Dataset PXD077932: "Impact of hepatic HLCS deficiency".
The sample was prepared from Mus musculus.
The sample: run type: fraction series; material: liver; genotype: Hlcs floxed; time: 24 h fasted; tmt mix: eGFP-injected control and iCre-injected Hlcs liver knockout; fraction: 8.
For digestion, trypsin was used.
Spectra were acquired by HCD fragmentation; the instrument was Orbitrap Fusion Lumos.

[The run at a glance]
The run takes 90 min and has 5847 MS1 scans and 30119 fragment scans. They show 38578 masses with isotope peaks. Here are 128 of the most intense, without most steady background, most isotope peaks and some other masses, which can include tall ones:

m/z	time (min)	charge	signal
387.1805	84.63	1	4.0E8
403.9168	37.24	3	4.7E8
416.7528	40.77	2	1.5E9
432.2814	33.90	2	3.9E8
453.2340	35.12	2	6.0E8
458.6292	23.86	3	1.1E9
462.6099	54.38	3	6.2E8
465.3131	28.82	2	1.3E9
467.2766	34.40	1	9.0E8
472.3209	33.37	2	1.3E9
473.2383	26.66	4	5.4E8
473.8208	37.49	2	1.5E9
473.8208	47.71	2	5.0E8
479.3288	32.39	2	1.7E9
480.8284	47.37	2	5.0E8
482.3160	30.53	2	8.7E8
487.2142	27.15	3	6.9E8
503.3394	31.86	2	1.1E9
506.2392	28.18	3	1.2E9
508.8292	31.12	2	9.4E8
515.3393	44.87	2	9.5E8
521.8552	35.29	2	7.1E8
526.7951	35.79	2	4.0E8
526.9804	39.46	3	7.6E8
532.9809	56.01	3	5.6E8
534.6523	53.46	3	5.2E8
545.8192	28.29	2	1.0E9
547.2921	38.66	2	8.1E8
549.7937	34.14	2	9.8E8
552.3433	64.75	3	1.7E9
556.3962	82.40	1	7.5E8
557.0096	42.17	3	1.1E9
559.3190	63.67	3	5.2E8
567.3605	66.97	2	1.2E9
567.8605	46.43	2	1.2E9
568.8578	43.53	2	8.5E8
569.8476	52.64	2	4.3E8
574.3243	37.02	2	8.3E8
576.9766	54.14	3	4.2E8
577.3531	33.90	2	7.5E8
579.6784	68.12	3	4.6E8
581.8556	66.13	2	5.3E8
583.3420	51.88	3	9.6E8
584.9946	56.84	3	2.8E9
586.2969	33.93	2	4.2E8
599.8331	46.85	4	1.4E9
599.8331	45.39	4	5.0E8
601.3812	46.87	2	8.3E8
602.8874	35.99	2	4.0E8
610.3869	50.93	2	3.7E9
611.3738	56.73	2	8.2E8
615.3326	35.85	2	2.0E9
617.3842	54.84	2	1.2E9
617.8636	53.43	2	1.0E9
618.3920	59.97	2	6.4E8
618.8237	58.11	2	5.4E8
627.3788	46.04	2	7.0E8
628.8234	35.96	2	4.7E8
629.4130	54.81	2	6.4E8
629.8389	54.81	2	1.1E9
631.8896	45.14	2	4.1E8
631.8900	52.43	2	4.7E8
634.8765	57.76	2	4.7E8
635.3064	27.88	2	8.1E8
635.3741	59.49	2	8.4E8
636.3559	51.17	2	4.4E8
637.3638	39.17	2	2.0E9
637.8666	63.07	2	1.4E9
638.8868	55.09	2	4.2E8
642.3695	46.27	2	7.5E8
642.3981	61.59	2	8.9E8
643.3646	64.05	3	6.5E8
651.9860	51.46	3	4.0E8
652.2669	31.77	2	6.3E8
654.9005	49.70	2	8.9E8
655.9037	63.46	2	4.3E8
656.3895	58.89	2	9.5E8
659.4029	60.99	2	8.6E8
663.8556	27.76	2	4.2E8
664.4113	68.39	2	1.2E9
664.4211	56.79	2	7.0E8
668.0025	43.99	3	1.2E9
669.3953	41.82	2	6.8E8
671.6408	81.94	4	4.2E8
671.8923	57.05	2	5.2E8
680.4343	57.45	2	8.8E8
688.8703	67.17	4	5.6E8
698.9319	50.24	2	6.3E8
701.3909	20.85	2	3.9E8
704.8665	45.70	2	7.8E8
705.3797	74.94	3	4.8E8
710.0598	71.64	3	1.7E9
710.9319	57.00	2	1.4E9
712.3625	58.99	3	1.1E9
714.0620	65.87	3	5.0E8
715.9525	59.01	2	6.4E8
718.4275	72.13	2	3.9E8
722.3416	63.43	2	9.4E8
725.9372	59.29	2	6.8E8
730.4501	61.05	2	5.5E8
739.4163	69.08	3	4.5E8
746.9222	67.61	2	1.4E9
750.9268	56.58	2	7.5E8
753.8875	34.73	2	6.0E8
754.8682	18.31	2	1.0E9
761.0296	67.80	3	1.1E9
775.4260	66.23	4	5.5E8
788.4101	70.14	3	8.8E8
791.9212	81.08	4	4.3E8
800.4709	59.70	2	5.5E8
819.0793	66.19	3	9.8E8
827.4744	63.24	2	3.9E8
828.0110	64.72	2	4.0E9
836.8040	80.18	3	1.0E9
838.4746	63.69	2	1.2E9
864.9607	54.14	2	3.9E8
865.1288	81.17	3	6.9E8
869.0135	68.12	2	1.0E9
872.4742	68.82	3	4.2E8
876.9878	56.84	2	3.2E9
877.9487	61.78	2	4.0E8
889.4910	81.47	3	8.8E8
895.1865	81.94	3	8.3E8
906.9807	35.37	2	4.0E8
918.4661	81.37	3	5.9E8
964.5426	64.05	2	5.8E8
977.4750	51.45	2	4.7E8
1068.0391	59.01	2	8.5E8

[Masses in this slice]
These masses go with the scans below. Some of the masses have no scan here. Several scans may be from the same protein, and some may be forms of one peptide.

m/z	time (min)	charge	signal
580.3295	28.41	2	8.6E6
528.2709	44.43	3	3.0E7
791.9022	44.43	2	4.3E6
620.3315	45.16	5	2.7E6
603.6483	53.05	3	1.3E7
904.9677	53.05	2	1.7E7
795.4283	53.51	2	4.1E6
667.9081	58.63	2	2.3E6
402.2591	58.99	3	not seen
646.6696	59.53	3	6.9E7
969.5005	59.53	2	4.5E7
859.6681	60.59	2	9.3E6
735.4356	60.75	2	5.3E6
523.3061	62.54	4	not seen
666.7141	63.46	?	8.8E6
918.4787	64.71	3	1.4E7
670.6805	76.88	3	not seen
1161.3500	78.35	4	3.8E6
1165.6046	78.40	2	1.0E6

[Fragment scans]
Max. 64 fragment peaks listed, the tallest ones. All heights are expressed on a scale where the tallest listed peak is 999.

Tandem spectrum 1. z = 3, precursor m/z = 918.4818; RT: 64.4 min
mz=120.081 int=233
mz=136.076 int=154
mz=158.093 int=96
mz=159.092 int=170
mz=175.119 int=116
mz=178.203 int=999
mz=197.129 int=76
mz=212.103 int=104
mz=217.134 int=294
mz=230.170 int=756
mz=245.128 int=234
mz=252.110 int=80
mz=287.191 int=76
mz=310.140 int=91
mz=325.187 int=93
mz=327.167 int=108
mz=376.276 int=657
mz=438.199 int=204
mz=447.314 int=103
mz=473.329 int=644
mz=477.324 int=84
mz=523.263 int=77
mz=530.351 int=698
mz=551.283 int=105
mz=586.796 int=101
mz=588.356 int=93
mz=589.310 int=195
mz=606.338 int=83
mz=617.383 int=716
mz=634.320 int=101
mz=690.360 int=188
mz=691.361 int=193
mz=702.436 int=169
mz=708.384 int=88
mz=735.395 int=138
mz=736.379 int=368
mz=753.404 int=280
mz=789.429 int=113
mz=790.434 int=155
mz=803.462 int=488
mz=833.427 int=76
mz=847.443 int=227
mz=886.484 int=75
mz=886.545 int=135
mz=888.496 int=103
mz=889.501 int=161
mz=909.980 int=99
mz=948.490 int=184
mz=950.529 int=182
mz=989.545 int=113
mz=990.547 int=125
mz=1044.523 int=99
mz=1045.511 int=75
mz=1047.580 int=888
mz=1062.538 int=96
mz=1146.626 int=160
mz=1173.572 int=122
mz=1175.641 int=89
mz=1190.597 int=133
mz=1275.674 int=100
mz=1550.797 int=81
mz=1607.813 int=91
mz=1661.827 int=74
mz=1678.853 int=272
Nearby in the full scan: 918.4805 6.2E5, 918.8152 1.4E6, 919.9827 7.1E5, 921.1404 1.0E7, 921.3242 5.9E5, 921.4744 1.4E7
Fragment assignments:
* 376.276 = y1 +K(tmt)
* 473.329 = y2 +P
* 530.351 = y3 +G
* 617.383 = y4 +S
* 803.462 = y5 +W
* 950.529 = y6 +F
* 1047.580 = y7 +P
* 1175.641 = y9 +GA
* 606.338 = b5
* 753.404 = b6 +F
* 1062.538 = b9 +PPD
* 1190.597 = b10 +Q
* 589.310 = b5-NH3
* 735.395 = b6-H2O
* 736.379 = b6-NH3
* 833.427 = b7-NH3
* 1044.523 = b9-H2O
* 1045.511 = b9-NH3
* 523.263 = b9-NH3++
* 1173.572 = b10-NH3
* 586.796 = b10-H2O++
* 217.134 = internal FP-CO
* 245.128 = internal FP
* 252.110 = internal HN
* 310.140 = internal PPD
* 438.199 = internal PPDQ
* 551.283 = internal PPDQL
* 120.081 = immonium F
* 159.092 = immonium W
* 230.170 = intact tag
Assignment: QLLHNFPPDQLTSSGAPFWSGPK(tmt)
Chance of being right: 0.99
Protein: Ubiquitin-like modifier-activating enzyme 1 (Uba1, Q02053)

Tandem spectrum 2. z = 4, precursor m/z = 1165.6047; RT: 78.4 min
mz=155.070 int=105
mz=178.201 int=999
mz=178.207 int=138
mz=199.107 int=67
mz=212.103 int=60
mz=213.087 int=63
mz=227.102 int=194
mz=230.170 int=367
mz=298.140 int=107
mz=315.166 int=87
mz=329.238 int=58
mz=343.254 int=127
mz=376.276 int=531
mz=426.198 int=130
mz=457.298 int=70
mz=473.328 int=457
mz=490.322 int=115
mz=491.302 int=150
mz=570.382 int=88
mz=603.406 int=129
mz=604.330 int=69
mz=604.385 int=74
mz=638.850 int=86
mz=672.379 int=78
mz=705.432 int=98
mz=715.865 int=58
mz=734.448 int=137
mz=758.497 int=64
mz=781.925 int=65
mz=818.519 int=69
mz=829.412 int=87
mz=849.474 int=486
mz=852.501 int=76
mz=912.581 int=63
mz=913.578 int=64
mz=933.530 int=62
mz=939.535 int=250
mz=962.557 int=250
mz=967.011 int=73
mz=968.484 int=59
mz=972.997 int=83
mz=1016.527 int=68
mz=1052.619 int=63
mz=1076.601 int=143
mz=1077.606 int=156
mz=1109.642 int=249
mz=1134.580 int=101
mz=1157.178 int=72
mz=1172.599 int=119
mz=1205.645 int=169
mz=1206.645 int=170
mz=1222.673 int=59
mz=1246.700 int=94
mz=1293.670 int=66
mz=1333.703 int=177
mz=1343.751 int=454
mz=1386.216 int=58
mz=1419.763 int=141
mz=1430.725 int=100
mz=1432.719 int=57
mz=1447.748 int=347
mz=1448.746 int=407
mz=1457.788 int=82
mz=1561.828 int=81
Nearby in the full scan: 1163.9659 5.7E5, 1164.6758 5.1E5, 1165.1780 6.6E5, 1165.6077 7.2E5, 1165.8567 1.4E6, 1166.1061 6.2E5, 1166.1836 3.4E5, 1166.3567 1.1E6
Fragment assignments:
* 376.276 = y1 +K(tmt)
* 491.302 = y2 +D
* 604.385 = y3 +I
* 852.501 = y5 +TF
* 939.535 = y6 +S
* 1052.619 = y7 +I
* 1109.642 = y8 +G
* 1246.700 = y9 +H
* 1343.751 = y10 +P
* 672.379 = y10++
* 1457.788 = y11 +N
* 1172.599 = y20++
* 1293.670 = y22++ +EI
* 343.254 = b1 +(tmt)-I
* 490.322 = b2 +F
* 603.406 = b3 +L
* 734.448 = b4 +M
* 849.474 = b5 +D
* 962.557 = b6 +L
* 1076.601 = b7 +N
* 1205.645 = b8 +E
* 1333.703 = b9 +Q
* 1447.748 = b10 +N
* 1430.725 = b10-NH3
* 212.103 = internal NP
* 315.166 = internal SLN
* 230.170 = intact tag
* 1077.606 = b7 iso1
* 1206.645 = b8 iso1
* 1448.746 = b10 iso1
Assignment: (tmt)-IFLMDLNEQNP(ox)EAQALEISGGLDQESLNPHGISTFIDK(tmt) at M+1
Chance of being right: 0.99
Protein: Serum paraoxonase/lactonase 3 (Pon3, Q62087)

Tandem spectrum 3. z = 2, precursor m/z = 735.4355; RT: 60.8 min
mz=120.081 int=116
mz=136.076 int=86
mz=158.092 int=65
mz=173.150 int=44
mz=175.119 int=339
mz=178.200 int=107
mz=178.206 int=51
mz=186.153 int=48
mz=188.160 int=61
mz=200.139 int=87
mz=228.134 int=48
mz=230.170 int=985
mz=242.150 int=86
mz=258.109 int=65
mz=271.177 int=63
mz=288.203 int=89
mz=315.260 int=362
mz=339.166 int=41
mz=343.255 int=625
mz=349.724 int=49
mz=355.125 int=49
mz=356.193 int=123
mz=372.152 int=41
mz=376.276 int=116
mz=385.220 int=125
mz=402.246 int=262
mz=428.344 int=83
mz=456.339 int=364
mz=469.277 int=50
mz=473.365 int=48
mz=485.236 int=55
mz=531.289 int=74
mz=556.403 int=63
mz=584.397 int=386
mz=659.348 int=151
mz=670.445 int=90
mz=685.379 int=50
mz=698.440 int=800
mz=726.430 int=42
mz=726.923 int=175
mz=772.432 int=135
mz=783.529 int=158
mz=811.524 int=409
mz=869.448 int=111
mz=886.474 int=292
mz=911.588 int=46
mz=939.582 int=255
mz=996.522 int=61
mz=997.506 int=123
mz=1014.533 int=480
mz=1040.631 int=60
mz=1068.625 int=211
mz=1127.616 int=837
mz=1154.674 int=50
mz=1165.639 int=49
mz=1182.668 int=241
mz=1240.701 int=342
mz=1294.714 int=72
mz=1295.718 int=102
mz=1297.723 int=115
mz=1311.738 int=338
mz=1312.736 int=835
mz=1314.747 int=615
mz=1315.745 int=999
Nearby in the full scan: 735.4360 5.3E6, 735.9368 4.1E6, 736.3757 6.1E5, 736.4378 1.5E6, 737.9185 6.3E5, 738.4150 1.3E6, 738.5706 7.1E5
Fragment assignments:
* 175.119 = y1 +R
* 288.203 = y2 +I
* 402.246 = y3 +N
* 531.289 = y4 +E
* 659.348 = y5 +Q
* 772.432 = y6 +I
* 886.474 = y7 +N
* 1014.533 = y8 +Q
* 1127.616 = y9 +L
* 343.255 = b1 +(tmt)-L
* 456.339 = b2 +L
* 584.397 = b3 +Q
* 698.440 = b4 +N
* 811.524 = b5 +I
* 939.582 = b6 +Q
* 1068.625 = b7 +E
* 1182.668 = b8 +N
* 158.092 = y1-NH3
* 271.177 = y2-NH3
* 385.220 = y3-NH3
* 869.448 = y7-NH3
* 996.522 = y8-H2O
* 997.506 = y8-NH3
* 1165.639 = b8-NH3
* 315.260 = a1
* 428.344 = a2
* 556.403 = a3
* 670.445 = a4
* 783.529 = a5
* 911.588 = a6
* 1040.631 = a7
* 1154.674 = a8
* 726.430 = precursor-H2O++
* 726.923 = precursor-NH3++
* 200.139 = internal NI-CO
* 228.134 = internal NI
* 242.150 = internal LQ
* 258.109 = internal QE
* 356.193 = internal LQN
* 372.152 = internal QEN
* 469.277 = internal LQNI
* 485.236 = internal NIQE
* 230.170 = intact tag
Assignment: (tmt)-LLQNIQENIR
Chance of being right: 0.99
Protein: Immunity-related GTPase family M protein 1 (Irgm1, Q60766)

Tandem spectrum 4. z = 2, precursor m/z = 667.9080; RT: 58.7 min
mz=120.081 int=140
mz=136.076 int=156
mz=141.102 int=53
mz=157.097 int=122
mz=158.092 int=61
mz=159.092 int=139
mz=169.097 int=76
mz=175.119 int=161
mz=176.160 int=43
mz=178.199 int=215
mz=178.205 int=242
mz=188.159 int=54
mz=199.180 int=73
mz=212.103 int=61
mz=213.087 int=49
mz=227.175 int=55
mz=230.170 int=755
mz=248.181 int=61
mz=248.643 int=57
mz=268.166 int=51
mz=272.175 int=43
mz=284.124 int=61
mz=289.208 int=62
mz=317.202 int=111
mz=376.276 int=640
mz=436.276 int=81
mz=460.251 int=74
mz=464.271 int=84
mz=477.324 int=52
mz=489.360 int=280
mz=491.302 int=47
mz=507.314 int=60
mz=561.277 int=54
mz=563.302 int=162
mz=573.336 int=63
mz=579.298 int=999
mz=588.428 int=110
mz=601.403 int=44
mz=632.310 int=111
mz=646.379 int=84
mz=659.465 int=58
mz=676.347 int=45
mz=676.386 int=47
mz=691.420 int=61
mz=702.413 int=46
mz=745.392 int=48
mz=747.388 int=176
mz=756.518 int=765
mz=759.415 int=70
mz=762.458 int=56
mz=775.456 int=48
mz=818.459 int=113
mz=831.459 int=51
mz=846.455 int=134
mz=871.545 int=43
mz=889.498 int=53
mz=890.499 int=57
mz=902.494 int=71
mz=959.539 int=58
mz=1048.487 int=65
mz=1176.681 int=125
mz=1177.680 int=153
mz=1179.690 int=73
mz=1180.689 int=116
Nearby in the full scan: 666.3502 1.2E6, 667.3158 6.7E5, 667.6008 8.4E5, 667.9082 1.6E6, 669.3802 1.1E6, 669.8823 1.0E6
Fragment assignments:
* 376.276 = y1 +K(tmt)
* 489.360 = y2 +L
* 588.428 = y3 +V
* 659.465 = y4 +A
* 756.518 = y5 +P
* 871.545 = y6 +D
* 436.276 = y6++
* 317.202 = b1 +(tmt)-S
* 464.271 = b2 +F
* 579.298 = b3 +D
* 676.347 = b4 +P
* 747.388 = b5 +A
* 846.455 = b6 +V
* 959.539 = b7 +L
* 289.208 = a1
* 818.459 = a6
* 141.102 = internal PA-CO
* 169.097 = internal PA
* 213.087 = internal DP
* 268.166 = internal PAV
* 284.124 = internal DPA
* 120.081 = immonium F
* 230.170 = intact tag
Assignment: (tmt)-SFDPAVLK(tmt)
Chance of being right: 0.99
Protein: Alpha-ketoglutarate-dependent dioxygenase FTO (Fto, Q8BGW1)

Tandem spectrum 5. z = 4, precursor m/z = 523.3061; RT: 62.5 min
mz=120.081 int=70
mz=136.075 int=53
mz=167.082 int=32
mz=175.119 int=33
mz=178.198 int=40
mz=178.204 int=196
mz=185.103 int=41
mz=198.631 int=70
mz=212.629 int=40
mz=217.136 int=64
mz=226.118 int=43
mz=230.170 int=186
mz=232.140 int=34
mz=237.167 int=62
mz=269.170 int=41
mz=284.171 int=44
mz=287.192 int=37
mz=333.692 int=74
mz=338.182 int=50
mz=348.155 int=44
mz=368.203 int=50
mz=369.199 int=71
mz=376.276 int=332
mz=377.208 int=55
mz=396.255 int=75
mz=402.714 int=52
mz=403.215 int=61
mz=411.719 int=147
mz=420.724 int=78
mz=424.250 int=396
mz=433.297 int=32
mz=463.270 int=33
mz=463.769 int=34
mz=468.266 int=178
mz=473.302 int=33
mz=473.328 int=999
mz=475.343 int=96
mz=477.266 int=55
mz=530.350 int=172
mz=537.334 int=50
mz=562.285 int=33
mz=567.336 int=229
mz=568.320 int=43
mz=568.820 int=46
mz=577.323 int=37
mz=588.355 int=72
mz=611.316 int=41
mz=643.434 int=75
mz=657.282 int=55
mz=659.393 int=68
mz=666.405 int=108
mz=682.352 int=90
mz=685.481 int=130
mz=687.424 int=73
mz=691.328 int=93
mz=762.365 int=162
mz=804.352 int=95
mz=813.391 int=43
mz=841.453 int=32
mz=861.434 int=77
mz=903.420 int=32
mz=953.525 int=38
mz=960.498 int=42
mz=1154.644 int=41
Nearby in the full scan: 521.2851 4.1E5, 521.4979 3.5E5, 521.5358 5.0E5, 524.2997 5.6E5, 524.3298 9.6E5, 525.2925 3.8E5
Fragment assignments:
* 376.276 = y1 +K(tmt)
* 473.328 = y2 +P
* 237.167 = y2++
* 588.355 = y3 +D
* 687.424 = y4 +V
* 287.192 = b1 +(tmt)-G
* 424.250 = b2 +H
* 212.629 = b2++
* 537.334 = b3 +L
* 269.170 = b3++
* 333.692 = b4++ +E
* 377.208 = b5++ +S
* 420.724 = b6++ +S
* 953.525 = b7 +L
* 477.266 = b7++
* 577.323 = b9++ +LS
* 368.203 = b5-H2O++
* 411.719 = b6-H2O++
* 468.266 = b7-H2O++
* 568.320 = b9-H2O++
* 396.255 = a2
* 338.182 = internal LSH
* 230.170 = intact tag
* 568.820 = b9-H2O++ iso1
Assignment: (tmt)-GHLESSLLSHLVDPK(tmt)
Chance of being right: 0.99
Protein: Galactosylgalactosylxylosylprotein 3-beta-glucuronosyltransferase 3 (B3gat3, P58158)

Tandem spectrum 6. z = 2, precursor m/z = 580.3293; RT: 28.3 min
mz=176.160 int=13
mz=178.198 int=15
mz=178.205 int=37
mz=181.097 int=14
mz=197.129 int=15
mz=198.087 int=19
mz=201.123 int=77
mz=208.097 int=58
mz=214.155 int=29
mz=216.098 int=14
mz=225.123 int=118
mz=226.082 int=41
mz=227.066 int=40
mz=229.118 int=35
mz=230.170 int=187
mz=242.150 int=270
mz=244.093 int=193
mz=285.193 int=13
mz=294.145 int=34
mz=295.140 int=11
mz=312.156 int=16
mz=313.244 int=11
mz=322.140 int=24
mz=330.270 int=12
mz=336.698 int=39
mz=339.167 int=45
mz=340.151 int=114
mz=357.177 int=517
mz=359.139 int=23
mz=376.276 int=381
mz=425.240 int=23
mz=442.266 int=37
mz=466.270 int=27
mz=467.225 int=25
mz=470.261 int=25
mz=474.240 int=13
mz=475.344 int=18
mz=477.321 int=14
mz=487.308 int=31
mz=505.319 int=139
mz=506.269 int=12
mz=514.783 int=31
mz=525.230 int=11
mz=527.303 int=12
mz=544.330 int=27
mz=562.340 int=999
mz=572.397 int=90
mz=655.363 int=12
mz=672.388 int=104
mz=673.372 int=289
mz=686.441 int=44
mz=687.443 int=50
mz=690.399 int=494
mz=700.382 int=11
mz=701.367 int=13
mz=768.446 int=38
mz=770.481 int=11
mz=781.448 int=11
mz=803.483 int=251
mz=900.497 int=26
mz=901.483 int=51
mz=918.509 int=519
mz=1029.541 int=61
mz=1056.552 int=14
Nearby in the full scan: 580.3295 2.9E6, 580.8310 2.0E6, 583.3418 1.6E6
Fragment assignments:
* 376.276 = y1 +K(tmt)
* 505.319 = y2 +E
* 562.340 = y3 +G
* 690.399 = y4 +Q
* 803.483 = y5 +L
* 918.509 = y6 +D
* 242.150 = b2 +LQ
* 357.177 = b3 +D
* 470.261 = b4 +L
* 487.308 = y2-H2O
* 544.330 = y3-H2O
* 672.388 = y4-H2O
* 673.372 = y4-NH3
* 336.698 = y4-H2O++
* 900.497 = y6-H2O
* 901.483 = y6-NH3
* 1029.541 = y7-NH3
* 514.783 = y7-H2O++
* 225.123 = b2-NH3
* 339.167 = b3-H2O
* 340.151 = b3-NH3
* 214.155 = a2
* 442.266 = a4
* 201.123 = internal DL-CO
* 216.098 = internal QD-CO
* 229.118 = internal DL
* 244.093 = internal QD
* 230.170 = intact tag
Assignment: LQDLQGEK(tmt)
Chance of being right: 0.99
Protein: Protein diaphanous homolog 1 (Diaph1, O08808)

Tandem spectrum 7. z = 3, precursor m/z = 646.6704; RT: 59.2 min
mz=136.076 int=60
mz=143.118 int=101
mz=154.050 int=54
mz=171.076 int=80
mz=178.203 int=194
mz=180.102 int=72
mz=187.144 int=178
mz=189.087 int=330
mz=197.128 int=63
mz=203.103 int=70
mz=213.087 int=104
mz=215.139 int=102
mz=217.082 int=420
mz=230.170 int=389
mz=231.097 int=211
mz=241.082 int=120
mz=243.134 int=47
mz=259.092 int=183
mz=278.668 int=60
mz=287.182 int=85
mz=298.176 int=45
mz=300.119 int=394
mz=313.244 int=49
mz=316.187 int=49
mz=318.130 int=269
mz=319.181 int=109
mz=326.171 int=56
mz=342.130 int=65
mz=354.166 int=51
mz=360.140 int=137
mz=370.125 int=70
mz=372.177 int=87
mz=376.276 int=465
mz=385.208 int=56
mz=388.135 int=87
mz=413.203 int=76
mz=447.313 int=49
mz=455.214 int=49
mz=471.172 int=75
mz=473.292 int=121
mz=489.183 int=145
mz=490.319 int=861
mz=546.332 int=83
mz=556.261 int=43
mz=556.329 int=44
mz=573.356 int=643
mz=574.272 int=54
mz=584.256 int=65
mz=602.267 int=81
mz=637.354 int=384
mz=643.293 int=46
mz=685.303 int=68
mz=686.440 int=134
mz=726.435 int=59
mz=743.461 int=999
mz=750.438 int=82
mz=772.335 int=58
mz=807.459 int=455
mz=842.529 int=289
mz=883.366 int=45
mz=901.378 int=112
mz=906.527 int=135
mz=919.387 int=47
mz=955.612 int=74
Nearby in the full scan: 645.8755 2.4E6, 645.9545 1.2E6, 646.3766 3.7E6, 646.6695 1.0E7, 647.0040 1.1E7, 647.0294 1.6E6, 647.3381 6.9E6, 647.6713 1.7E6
Fragment assignments:
* 376.276 = y1 +K(tmt)
* 490.319 = y2 +N
* 637.354 = y3 +M(ox)
* 319.181 = y3++
* 750.438 = y4 +L
* 807.459 = y5 +G
* 906.527 = y6 +V
* 217.082 = b2 +SE
* 318.130 = b3 +T
* 919.387 = b8
* 473.292 = y2-NH3
* 573.356 = y3-CH4SO
* 287.182 = y3-CH4SO++
* 686.440 = y4-CH4SO
* 743.461 = y5-CH4SO
* 842.529 = y6-CH4SO
* 955.612 = y7-CH4SO
* 300.119 = b3-H2O
* 413.203 = b4-H2O
* 643.293 = b6-H2O
* 772.335 = b7-H2O
* 901.378 = b8-H2O
* 189.087 = a2
* 187.144 = internal TI-CO
* 197.128 = internal TI-H2O
* 203.103 = internal ET-CO
* 213.087 = internal ET-H2O
* 215.139 = internal TI
* 231.097 = internal ET
* 241.082 = internal EE-H2O
* 243.134 = internal EL
* 259.092 = internal EE
* 298.176 = internal TIT-H2O
* 316.187 = internal TIT
* 342.130 = internal TEE-H2O
* 354.166 = internal EEL-H2O
* 360.140 = internal TEE
* 370.125 = internal EEE-H2O
* 372.177 = internal EEL
* 388.135 = internal EEE
* 489.183 = internal TEEE
* 230.170 = intact tag
Assignment: SETITEEELVGLM(ox)NK(tmt)
Chance of being right: 0.99
Protein: Carbonyl reductase [NADPH] 1 (Cbr1, P48758)

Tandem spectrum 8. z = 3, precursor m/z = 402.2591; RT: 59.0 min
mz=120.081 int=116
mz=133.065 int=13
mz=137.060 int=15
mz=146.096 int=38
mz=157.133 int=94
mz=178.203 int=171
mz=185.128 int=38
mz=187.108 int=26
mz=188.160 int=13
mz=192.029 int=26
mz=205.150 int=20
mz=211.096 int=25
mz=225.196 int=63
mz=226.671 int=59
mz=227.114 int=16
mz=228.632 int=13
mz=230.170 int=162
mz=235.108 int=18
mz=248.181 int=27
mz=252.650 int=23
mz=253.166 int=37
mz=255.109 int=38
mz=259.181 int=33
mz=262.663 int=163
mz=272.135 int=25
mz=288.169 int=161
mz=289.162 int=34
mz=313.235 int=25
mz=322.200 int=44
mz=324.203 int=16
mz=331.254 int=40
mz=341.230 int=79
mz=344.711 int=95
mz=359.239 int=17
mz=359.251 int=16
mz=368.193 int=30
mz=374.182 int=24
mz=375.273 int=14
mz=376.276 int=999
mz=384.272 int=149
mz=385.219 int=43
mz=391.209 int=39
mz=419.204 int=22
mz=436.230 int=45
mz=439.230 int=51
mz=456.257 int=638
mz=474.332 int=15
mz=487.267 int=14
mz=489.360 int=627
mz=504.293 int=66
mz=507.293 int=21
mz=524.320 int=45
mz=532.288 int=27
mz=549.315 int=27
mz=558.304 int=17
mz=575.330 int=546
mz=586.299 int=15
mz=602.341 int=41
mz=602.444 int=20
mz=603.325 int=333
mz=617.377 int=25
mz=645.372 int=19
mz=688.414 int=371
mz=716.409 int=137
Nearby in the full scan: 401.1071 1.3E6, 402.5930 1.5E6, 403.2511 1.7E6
Fragment assignments:
* 376.276 = y1 +K(tmt)
* 489.360 = y2 +L
* 602.444 = y3 +L
* 185.128 = b2 +AL
* 341.230 = b3 +R
* 456.257 = b4 +D
* 228.632 = b4++
* 603.325 = b5 +F
* 716.409 = b6 +L
* 359.251 = y1-NH3
* 324.203 = b3-NH3
* 439.230 = b4-NH3
* 586.299 = b5-NH3
* 157.133 = a2
* 313.235 = a3
* 575.330 = a5
* 688.414 = a6
* 272.135 = internal RD
* 385.219 = internal LRD
* 419.204 = internal RDF
* 532.288 = internal LRDF
* 120.081 = immonium F
* 230.170 = intact tag
Assignment: ALRDFLLK(tmt)
Chance of being right: 0.99
Protein: Carbonyl reductase [NADPH] 1 (Cbr1, P48758)

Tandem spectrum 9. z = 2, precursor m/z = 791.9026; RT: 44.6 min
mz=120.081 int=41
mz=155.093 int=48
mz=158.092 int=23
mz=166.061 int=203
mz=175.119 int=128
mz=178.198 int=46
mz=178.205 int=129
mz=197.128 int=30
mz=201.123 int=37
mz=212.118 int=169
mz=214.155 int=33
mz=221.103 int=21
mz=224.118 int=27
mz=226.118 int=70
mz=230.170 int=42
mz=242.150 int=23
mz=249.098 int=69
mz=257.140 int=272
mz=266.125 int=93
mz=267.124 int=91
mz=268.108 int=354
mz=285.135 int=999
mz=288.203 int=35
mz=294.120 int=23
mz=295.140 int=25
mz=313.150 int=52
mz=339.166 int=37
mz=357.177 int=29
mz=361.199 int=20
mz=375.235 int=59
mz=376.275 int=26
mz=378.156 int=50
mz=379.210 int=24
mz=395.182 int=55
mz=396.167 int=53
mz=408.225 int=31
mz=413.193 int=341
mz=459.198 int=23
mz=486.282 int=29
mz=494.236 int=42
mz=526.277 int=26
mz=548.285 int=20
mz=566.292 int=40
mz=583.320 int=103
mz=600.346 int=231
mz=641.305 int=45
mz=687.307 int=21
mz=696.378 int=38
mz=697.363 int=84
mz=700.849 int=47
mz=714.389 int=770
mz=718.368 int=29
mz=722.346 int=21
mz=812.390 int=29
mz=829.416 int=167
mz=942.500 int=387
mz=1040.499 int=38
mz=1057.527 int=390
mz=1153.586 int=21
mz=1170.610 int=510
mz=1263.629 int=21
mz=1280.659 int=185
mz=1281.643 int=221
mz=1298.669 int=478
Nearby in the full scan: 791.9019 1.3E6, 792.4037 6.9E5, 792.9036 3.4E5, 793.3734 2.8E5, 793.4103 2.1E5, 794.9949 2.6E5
Fragment assignments:
* 175.119 = y1 +R
* 288.203 = y2 +I
* 375.235 = y3 +S
* 600.346 = y5 +PQ
* 714.389 = y6 +N
* 829.416 = y7 +D
* 942.500 = y8 +I
* 1057.527 = y9 +D
* 1170.610 = y10 +L
* 1298.669 = y11 +Q
* 718.368 = y12++ +H
* 285.135 = b2 +FH
* 413.193 = b3 +Q
* 526.277 = b4 +L
* 641.305 = b5 +D
* 158.092 = y1-NH3
* 583.320 = y5-NH3
* 696.378 = y6-H2O
* 697.363 = y6-NH3
* 812.390 = y7-NH3
* 1040.499 = y9-NH3
* 1153.586 = y10-NH3
* 1280.659 = y11-H2O
* 1281.643 = y11-NH3
* 267.124 = b2-H2O
* 395.182 = b3-H2O
* 396.167 = b3-NH3
* 257.140 = a2
* 201.123 = internal SI
* 214.155 = internal QL-CO
* 226.118 = internal PQ
* 242.150 = internal QL
* 266.125 = internal HQ
* 295.140 = internal PQS-H2O
* 313.150 = internal PQS
* 357.177 = internal QLD
* 379.210 = internal HQL
* 494.236 = internal HQLD
* 120.081 = immonium F
Assignment: FHQLDIDNPQSIR
Chance of being right: 0.99
Protein: Carbonyl reductase [NADPH] 1 (Cbr1, P48758)

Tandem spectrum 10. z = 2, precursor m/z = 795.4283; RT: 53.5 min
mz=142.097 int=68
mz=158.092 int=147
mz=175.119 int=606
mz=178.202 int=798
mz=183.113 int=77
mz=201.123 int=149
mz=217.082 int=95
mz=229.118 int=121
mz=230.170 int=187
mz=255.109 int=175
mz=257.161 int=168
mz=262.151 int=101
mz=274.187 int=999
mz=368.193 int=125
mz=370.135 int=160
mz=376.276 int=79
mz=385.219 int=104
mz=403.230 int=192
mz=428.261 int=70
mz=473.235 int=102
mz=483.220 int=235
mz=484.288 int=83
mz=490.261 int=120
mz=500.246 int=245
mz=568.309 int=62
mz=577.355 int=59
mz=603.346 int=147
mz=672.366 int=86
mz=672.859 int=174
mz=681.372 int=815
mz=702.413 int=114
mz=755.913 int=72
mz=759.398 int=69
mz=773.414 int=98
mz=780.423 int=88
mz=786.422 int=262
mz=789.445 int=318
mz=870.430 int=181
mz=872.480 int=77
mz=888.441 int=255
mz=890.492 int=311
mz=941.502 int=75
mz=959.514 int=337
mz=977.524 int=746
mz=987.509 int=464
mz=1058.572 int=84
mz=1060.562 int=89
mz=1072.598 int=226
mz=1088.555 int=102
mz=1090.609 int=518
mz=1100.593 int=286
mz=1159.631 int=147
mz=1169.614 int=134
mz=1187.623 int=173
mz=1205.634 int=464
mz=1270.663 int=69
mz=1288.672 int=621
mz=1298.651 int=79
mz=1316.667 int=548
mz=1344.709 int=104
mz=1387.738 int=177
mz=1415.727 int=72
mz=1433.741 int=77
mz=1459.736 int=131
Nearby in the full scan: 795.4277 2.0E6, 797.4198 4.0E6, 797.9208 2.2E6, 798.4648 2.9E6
Fragment assignments:
* 175.119 = y1 +R
* 274.187 = y2 +V
* 403.230 = y3 +E
* 490.261 = y4 +S
* 603.346 = y5 +L
* 702.413 = y6 +V
* 789.445 = y7 +S
* 890.492 = y8 +T
* 977.524 = y9 +S
* 1090.609 = y10 +L
* 1205.634 = y11 +D
* 681.372 = y12++ +R
* 229.118 = b2 +LD
* 385.219 = b3 +R
* 500.246 = b4 +D
* 888.441 = b8
* 987.509 = b9 +V
* 1100.593 = b10 +L
* 1187.623 = b11 +S
* 1316.667 = b12 +E
* 1415.727 = b13 +V
* 158.092 = y1-NH3
* 257.161 = y2-NH3
* 473.235 = y4-NH3
* 872.480 = y8-H2O
* 959.514 = y9-H2O
* 1072.598 = y10-H2O
* 1344.709 = y12-NH3
* 672.366 = y12-H2O++
* 672.859 = y12-NH3++
* 1459.736 = y13-NH3
* 368.193 = b3-NH3
* 483.220 = b4-NH3
* 870.430 = b8-H2O
* 1169.614 = b11-H2O
* 1298.651 = b12-H2O
* 201.123 = a2
* 1159.631 = a11
* 1288.672 = a12
* 1387.738 = a13
* 786.422 = precursor-H2O++
* 217.082 = internal SE
Assignment: LDRDLSTSVLSEVR
Chance of being right: 0.99
Protein: Immunity-related GTPase family M protein 1 (Irgm1, Q60766)

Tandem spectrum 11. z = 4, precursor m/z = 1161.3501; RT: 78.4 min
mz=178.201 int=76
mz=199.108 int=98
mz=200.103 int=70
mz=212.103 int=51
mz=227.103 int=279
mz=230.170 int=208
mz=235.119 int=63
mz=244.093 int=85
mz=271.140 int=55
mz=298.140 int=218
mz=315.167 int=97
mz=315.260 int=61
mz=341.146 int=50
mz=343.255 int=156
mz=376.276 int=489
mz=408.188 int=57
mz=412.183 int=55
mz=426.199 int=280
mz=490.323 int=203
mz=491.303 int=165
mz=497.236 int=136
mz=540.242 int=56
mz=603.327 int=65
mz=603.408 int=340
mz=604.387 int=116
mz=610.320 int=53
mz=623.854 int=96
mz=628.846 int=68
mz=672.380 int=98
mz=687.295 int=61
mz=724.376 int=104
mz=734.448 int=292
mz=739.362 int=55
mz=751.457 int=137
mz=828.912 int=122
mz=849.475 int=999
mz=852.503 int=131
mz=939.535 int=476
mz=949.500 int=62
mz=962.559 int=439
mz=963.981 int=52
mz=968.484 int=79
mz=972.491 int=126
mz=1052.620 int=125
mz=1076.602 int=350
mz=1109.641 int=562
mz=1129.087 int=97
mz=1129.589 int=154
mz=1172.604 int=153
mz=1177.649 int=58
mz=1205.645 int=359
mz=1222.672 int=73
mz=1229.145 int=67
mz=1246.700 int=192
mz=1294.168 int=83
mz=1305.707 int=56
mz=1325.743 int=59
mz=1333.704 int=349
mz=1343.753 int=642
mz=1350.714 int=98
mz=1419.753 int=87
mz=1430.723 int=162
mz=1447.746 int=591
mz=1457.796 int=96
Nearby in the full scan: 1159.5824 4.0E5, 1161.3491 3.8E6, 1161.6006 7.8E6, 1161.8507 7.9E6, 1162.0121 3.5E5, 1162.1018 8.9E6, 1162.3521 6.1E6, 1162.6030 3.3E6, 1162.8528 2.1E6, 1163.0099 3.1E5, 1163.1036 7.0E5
Fragment assignments:
* 376.276 = y1 +K(tmt)
* 491.303 = y2 +D
* 604.387 = y3 +I
* 751.457 = y4 +F
* 852.503 = y5 +T
* 939.535 = y6 +S
* 1052.620 = y7 +I
* 1109.641 = y8 +G
* 1246.700 = y9 +H
* 623.854 = y9++
* 1343.753 = y10 +P
* 672.380 = y10++
* 1457.796 = y11 +N
* 1129.087 = y19++
* 1172.604 = y20++ +S
* 1229.145 = y21++ +I
* 343.255 = b1 +(tmt)-I
* 490.323 = b2 +F
* 603.408 = b3 +L
* 734.448 = b4 +M
* 849.475 = b5 +D
* 962.559 = b6 +L
* 1076.602 = b7 +N
* 1205.645 = b8 +E
* 1333.704 = b9 +Q
* 1447.746 = b10 +N
* 1325.743 = y10-H2O
* 949.500 = y15-NH3++
* 1430.723 = b10-NH3
* 315.260 = a1
* 1177.649 = a8
* 1305.707 = a9
* 1419.753 = a10
* 199.108 = internal PE-CO
* 200.103 = internal AQ
* 212.103 = internal NP
* 227.103 = internal PE
* 235.119 = internal PH
* 244.093 = internal NE
* 271.140 = internal AQA
* 298.140 = internal PEA
* 315.167 = internal SLN
* 341.146 = internal NPE
* 412.183 = internal NPEA
* 426.199 = internal PEAQ
* 497.236 = internal PEAQA
* 610.320 = internal PEAQAL
* 230.170 = intact tag
* 1129.589 = y19++ iso1
Assignment: (tmt)-IFLMDLNEQNPEAQALEISGGLDQESLNPHGISTFIDK(tmt)
Chance of being right: 0.99
Protein: Serum paraoxonase/lactonase 3 (Pon3, Q62087)

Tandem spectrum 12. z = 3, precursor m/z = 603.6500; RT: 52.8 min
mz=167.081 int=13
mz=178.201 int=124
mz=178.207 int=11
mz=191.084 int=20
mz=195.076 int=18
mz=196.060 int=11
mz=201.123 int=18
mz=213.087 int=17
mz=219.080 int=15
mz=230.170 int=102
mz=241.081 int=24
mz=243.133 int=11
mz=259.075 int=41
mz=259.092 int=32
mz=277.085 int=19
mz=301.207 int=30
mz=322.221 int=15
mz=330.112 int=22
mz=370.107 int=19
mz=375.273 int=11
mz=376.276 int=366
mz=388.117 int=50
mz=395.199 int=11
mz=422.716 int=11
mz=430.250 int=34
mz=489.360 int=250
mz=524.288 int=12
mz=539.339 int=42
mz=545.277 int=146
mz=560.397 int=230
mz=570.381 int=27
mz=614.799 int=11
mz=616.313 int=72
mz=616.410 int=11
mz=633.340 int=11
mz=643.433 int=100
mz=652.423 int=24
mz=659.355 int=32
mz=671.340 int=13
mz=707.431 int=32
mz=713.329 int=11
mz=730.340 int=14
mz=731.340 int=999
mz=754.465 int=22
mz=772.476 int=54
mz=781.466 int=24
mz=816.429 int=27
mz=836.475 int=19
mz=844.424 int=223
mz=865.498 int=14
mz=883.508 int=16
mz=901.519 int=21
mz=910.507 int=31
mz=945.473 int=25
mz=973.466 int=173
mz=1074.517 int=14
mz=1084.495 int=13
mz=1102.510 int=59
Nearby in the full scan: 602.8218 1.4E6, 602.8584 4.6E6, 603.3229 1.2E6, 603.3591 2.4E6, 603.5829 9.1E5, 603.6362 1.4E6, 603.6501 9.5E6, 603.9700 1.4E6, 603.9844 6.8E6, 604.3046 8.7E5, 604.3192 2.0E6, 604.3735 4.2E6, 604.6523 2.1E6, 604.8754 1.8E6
Fragment assignments:
* 376.276 = y1 +K(tmt)
* 489.360 = y2 +L
* 560.397 = y3 +A
* 707.431 = y4 +M(ox)
* 836.475 = y5 +E
* 301.207 = b1 +(tmt)-A
* 430.250 = b2 +E
* 545.277 = b3 +D
* 616.313 = b4 +A
* 731.340 = b5 +D
* 844.424 = b6 +I
* 973.466 = b7 +E
* 1102.510 = b8 +E
* 643.433 = y4-CH4SO
* 772.476 = y5-CH4SO
* 901.519 = y6-CH4SO
* 713.329 = b5-H2O
* 1084.495 = b8-H2O
* 816.429 = a6
* 945.473 = a7
* 1074.517 = a8
* 191.084 = internal M(ox)A-CO
* 219.080 = internal M(ox)A
* 241.081 = internal EE-H2O
* 243.133 = internal IE
* 259.075 = internal EM(ox)-H2O
* 259.092 = internal EE
* 277.085 = internal EM(ox)
* 230.170 = intact tag
Assignment: (tmt)-AEDADIEEM(ox)ALK(tmt)
Chance of being right: 0.99
Protein: O-phosphoseryl-tRNA(Sec) selenium transferase (Sepsecs, Q6P6M7)

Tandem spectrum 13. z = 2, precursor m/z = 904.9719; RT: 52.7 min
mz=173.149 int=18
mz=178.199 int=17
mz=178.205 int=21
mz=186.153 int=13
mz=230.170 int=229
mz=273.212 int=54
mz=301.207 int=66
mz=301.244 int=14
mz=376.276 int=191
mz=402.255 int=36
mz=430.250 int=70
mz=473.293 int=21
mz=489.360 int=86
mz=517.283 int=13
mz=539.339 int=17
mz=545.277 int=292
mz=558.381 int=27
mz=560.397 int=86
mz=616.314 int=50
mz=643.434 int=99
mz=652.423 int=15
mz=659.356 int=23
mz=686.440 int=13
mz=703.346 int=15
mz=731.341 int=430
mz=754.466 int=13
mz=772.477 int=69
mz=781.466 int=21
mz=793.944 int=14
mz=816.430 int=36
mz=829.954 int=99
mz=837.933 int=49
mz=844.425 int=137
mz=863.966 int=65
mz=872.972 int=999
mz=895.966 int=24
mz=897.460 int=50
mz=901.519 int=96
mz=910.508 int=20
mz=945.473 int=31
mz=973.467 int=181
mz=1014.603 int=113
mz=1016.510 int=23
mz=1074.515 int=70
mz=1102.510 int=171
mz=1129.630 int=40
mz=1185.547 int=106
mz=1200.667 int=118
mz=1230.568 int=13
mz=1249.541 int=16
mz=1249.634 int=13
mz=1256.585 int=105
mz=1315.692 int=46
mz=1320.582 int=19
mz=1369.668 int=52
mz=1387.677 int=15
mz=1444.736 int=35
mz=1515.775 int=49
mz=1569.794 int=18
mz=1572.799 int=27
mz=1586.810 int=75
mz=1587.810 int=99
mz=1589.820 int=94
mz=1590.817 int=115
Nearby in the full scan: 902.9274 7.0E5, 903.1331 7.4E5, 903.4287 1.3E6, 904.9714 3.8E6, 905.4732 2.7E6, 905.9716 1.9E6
Same neutral mass as scan 12, at another charge and at about the same time. Recurring here: that scan's b4, b5, b6, b7, b8, y1, y2 and y3.
Fragment assignments:
* 376.276 = y1 +K(tmt)
* 489.360 = y2 +L
* 560.397 = y3 +A
* 301.207 = b1 +(tmt)-A
* 430.250 = b2 +E
* 545.277 = b3 +D
* 616.314 = b4 +A
* 731.341 = b5 +D
* 844.425 = b6 +I
* 973.467 = b7 +E
* 1102.510 = b8 +E
* 1249.541 = b9 +M(ox)
* 1320.582 = b10 +A
* 643.434 = y4-CH4SO
* 772.477 = y5-CH4SO
* 901.519 = y6-CH4SO
* 1014.603 = y7-CH4SO
* 1129.630 = y8-CH4SO
* 1200.667 = y9-CH4SO
* 1315.692 = y10-CH4SO
* 1444.736 = y11-CH4SO
* 1185.547 = b9-CH4SO
* 1256.585 = b10-CH4SO
* 1369.668 = b11-CH4SO
* 273.212 = a1
* 402.255 = a2
* 517.283 = a3
* 703.346 = a5
* 816.430 = a6
* 945.473 = a7
* 1074.515 = a8
* 872.972 = precursor-CH4SO++
* 895.966 = precursor-H2O++
* 230.170 = intact tag
Assignment: (tmt)-AEDADIEEM(ox)ALK(tmt)
Chance of being right: 0.99
Protein: O-phosphoseryl-tRNA(Sec) selenium transferase (Sepsecs, Q6P6M7)

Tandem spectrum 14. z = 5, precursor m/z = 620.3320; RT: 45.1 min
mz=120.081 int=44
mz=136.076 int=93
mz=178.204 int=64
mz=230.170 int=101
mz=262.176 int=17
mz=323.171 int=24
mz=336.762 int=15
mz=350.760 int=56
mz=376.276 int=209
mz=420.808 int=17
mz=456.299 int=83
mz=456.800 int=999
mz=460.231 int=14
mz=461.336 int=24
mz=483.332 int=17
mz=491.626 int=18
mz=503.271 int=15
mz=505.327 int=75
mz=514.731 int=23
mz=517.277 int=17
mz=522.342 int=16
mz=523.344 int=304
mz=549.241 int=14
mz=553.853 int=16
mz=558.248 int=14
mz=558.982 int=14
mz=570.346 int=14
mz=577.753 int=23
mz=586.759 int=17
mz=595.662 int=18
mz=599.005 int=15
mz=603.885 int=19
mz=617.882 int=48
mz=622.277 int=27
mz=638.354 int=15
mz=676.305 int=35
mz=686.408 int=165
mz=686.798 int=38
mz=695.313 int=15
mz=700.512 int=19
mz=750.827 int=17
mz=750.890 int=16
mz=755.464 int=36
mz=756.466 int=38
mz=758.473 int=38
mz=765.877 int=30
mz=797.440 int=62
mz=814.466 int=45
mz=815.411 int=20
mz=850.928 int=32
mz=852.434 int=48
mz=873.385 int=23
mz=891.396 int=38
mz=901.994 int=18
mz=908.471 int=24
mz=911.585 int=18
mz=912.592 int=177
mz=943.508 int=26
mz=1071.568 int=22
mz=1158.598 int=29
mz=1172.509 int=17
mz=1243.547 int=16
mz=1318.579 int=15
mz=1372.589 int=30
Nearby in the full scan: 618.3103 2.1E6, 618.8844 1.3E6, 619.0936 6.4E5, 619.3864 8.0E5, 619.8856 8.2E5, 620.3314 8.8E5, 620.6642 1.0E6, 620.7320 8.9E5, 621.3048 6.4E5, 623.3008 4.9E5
Fragment assignments:
* 376.276 = y1 +K(tmt)
* 523.344 = y2 +F
* 262.176 = y2++
* 686.408 = y3 +Y
* 814.466 = y4 +Q
* 943.508 = y5 +E
* 1071.568 = y7 +GA
* 1158.598 = y8 +S
* 700.512 = b2 +(tmt)-LK(tmt)
* 350.760 = b2++
* 912.592 = b4 +PD
* 456.800 = b4++
* 505.327 = b5++ +P
* 553.853 = b6++ +P
* 617.882 = b7++ +Q
* 491.626 = b9+++ +HT
* 558.982 = b11+++ +DS
* 901.994 = b12++ +Q
* 797.440 = y4-NH3
* 323.171 = internal PPQ
* 460.231 = internal PPQH
* 570.346 = internal K(tmt)PD
* 676.305 = internal PPQHTD
* 120.081 = immonium F
* 136.076 = immonium Y
* 230.170 = intact tag
Assignment: (tmt)-LK(tmt)PDPPQHTDSQHSGAEQYFK(tmt)
Chance of being right: 0.99
Protein: Myotubularin-related protein 10 (Mtmr10, Q7TPM9)

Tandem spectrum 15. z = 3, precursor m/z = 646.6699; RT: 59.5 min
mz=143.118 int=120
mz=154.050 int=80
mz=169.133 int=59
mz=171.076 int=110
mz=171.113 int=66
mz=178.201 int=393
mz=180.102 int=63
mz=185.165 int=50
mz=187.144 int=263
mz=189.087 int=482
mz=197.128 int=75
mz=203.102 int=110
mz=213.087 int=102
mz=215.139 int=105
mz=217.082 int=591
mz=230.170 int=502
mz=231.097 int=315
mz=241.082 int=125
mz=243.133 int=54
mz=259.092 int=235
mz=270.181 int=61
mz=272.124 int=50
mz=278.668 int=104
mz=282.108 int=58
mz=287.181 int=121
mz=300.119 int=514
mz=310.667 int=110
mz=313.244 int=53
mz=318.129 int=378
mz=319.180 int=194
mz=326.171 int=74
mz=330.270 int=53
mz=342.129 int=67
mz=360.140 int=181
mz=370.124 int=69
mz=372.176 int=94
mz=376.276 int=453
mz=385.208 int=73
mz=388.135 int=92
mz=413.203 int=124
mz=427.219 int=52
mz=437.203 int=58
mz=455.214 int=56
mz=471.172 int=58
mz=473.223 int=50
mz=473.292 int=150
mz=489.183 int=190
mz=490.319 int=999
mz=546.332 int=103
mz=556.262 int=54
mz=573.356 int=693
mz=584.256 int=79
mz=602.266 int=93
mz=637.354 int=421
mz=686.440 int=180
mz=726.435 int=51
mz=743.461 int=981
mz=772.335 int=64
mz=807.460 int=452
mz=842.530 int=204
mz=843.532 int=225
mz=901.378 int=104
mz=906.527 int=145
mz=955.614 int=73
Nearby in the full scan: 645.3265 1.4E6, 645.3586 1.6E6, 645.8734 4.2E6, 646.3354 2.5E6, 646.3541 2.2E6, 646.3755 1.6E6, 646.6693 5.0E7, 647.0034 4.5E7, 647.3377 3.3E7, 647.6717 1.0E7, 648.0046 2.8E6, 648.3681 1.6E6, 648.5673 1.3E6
The same precursor as scan 7 and at about the same time. Shared peaks include that scan's b2, b3, y1, y2, y3, y3++, y5 and y6.
Fragment assignments:
* 376.276 = y1 +K(tmt)
* 490.319 = y2 +N
* 637.354 = y3 +M(ox)
* 319.180 = y3++
* 807.460 = y5 +GL
* 906.527 = y6 +V
* 217.082 = b2 +SE
* 318.129 = b3 +T
* 473.292 = y2-NH3
* 573.356 = y3-CH4SO
* 287.181 = y3-CH4SO++
* 310.667 = y3-NH3++
* 686.440 = y4-CH4SO
* 743.461 = y5-CH4SO
* 842.530 = y6-CH4SO
* 955.614 = y7-CH4SO
* 300.119 = b3-H2O
* 413.203 = b4-H2O
* 772.335 = b7-H2O
* 901.378 = b8-H2O
* 189.087 = a2
* 143.118 = internal GL-CO
* 171.113 = internal GL
* 187.144 = internal TI-CO
* 197.128 = internal TI-H2O
* 203.102 = internal ET-CO
* 213.087 = internal ET-H2O
* 215.139 = internal TI
* 231.097 = internal ET
* 241.082 = internal EE-H2O
* 243.133 = internal EL
* 259.092 = internal EE
* 270.181 = internal LVG
* 342.129 = internal TEE-H2O
* 360.140 = internal TEE
* 370.124 = internal EEE-H2O
* 372.176 = internal EEL
* 388.135 = internal EEE
* 473.223 = internal ITEE
* 489.183 = internal TEEE
* 230.170 = intact tag
Assignment: SETITEEELVGLM(ox)NK(tmt)
Chance of being right: 0.99
Protein: Carbonyl reductase [NADPH] 1 (Cbr1, P48758)

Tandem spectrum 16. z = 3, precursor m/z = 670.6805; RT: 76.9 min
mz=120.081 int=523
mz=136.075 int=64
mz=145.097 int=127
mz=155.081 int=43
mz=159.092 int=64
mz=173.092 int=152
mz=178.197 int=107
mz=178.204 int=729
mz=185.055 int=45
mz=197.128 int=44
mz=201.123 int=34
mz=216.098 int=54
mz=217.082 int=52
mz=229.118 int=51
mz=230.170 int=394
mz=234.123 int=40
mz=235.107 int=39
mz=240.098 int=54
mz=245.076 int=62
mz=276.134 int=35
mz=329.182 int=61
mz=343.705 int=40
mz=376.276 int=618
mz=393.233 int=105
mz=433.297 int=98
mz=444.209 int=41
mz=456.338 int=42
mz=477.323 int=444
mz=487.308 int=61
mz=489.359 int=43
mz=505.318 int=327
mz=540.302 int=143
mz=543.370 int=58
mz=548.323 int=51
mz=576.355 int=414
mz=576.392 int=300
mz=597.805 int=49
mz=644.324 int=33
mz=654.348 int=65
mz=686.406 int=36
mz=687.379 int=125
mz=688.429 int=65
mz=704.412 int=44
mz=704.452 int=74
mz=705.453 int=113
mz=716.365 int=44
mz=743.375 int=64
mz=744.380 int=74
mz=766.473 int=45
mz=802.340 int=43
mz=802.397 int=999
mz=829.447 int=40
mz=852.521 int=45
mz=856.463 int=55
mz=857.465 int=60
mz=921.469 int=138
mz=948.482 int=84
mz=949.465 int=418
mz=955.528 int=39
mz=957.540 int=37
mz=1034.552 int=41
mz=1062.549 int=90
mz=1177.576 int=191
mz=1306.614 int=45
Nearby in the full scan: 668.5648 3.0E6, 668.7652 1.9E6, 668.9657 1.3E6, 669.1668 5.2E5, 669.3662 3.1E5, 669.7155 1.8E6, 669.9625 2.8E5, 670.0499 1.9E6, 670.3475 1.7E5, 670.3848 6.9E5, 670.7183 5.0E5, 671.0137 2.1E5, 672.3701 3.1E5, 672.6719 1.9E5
Fragment assignments:
* 376.276 = y1 +K(tmt)
* 505.318 = y2 +E
* 576.355 = y3 +A
* 704.412 = y4 +Q
* 948.482 = y6 +DE
* 393.233 = b1 +(tmt)-Y
* 540.302 = b2 +F
* 802.397 = b4 +FD
* 949.465 = b5 +F
* 1062.549 = b6 +L
* 1177.576 = b7 +D
* 1306.614 = b8 +E
* 487.308 = y2-H2O
* 686.406 = y4-H2O
* 343.705 = y4-H2O++
* 921.469 = a5
* 1034.552 = a6
* 201.123 = internal LD-CO
* 217.082 = internal DE-CO
* 229.118 = internal LD
* 245.076 = internal DE
* 120.081 = immonium F
* 136.075 = immonium Y
* 230.170 = intact tag
Assignment: (tmt)-YFFDFLDEQAEK(tmt)
Chance of being right: 0.99
Protein: Plexin-B2 (Plxnb2, B2RXS4)

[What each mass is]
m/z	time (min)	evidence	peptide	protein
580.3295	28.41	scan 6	LQDLQGEK(tmt)	Diaph1
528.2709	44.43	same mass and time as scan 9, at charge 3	FHQLDIDNPQSIR	Cbr1
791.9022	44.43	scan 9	FHQLDIDNPQSIR	Cbr1
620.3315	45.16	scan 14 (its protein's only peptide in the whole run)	(tmt)-LK(tmt)PDPPQHTDSQHSGAEQYFK(tmt)	Mtmr10 (rests on one peptide)
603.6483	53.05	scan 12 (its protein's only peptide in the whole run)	(tmt)-AEDADIEEM(ox)ALK(tmt)	Sepsecs (rests on one peptide)
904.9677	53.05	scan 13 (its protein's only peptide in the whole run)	(tmt)-AEDADIEEM(ox)ALK(tmt)	Sepsecs (rests on one peptide)
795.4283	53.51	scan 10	LDRDLSTSVLSEVR	Irgm1
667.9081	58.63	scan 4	(tmt)-SFDPAVLK(tmt)	Fto
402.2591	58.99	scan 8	ALRDFLLK(tmt)	Cbr1
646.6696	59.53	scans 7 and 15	SETITEEELVGLM(ox)NK(tmt)	Cbr1
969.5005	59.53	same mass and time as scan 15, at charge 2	SETITEEELVGLM(ox)NK(tmt)	Cbr1
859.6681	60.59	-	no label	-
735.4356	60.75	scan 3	(tmt)-LLQNIQENIR	Irgm1
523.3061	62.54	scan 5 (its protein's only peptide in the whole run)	(tmt)-GHLESSLLSHLVDPK(tmt)	B3gat3 (rests on one peptide)
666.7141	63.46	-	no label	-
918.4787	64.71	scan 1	QLLHNFPPDQLTSSGAPFWSGPK(tmt)	Uba1
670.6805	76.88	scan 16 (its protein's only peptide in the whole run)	(tmt)-YFFDFLDEQAEK(tmt)	Plxnb2 (rests on one peptide)
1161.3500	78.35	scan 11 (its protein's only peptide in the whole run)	(tmt)-IFLMDLNEQNPEAQALEISGGLDQESLNPHGISTFIDK(tmt)	Pon3 (rests on one peptide)
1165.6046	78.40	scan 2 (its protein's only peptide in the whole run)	(tmt)-IFLMDLNEQNP(ox)EAQALEISGGLDQESLNPHGISTFIDK(tmt) at M+1	Pon3 (rests on one peptide)

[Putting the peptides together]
- Scans 3 and 10: 2 peptides of Immunity-related GTPase family M protein 1 (Irgm1, Q60766). These scans cover residues 192-215 of its 409 residues.
- Scans 7, 8, 9 and 15: 3 peptides of Carbonyl reductase [NADPH] 1 (Cbr1, P48758). These scans cover residues 59-79 and 160-174 of its 277 residues.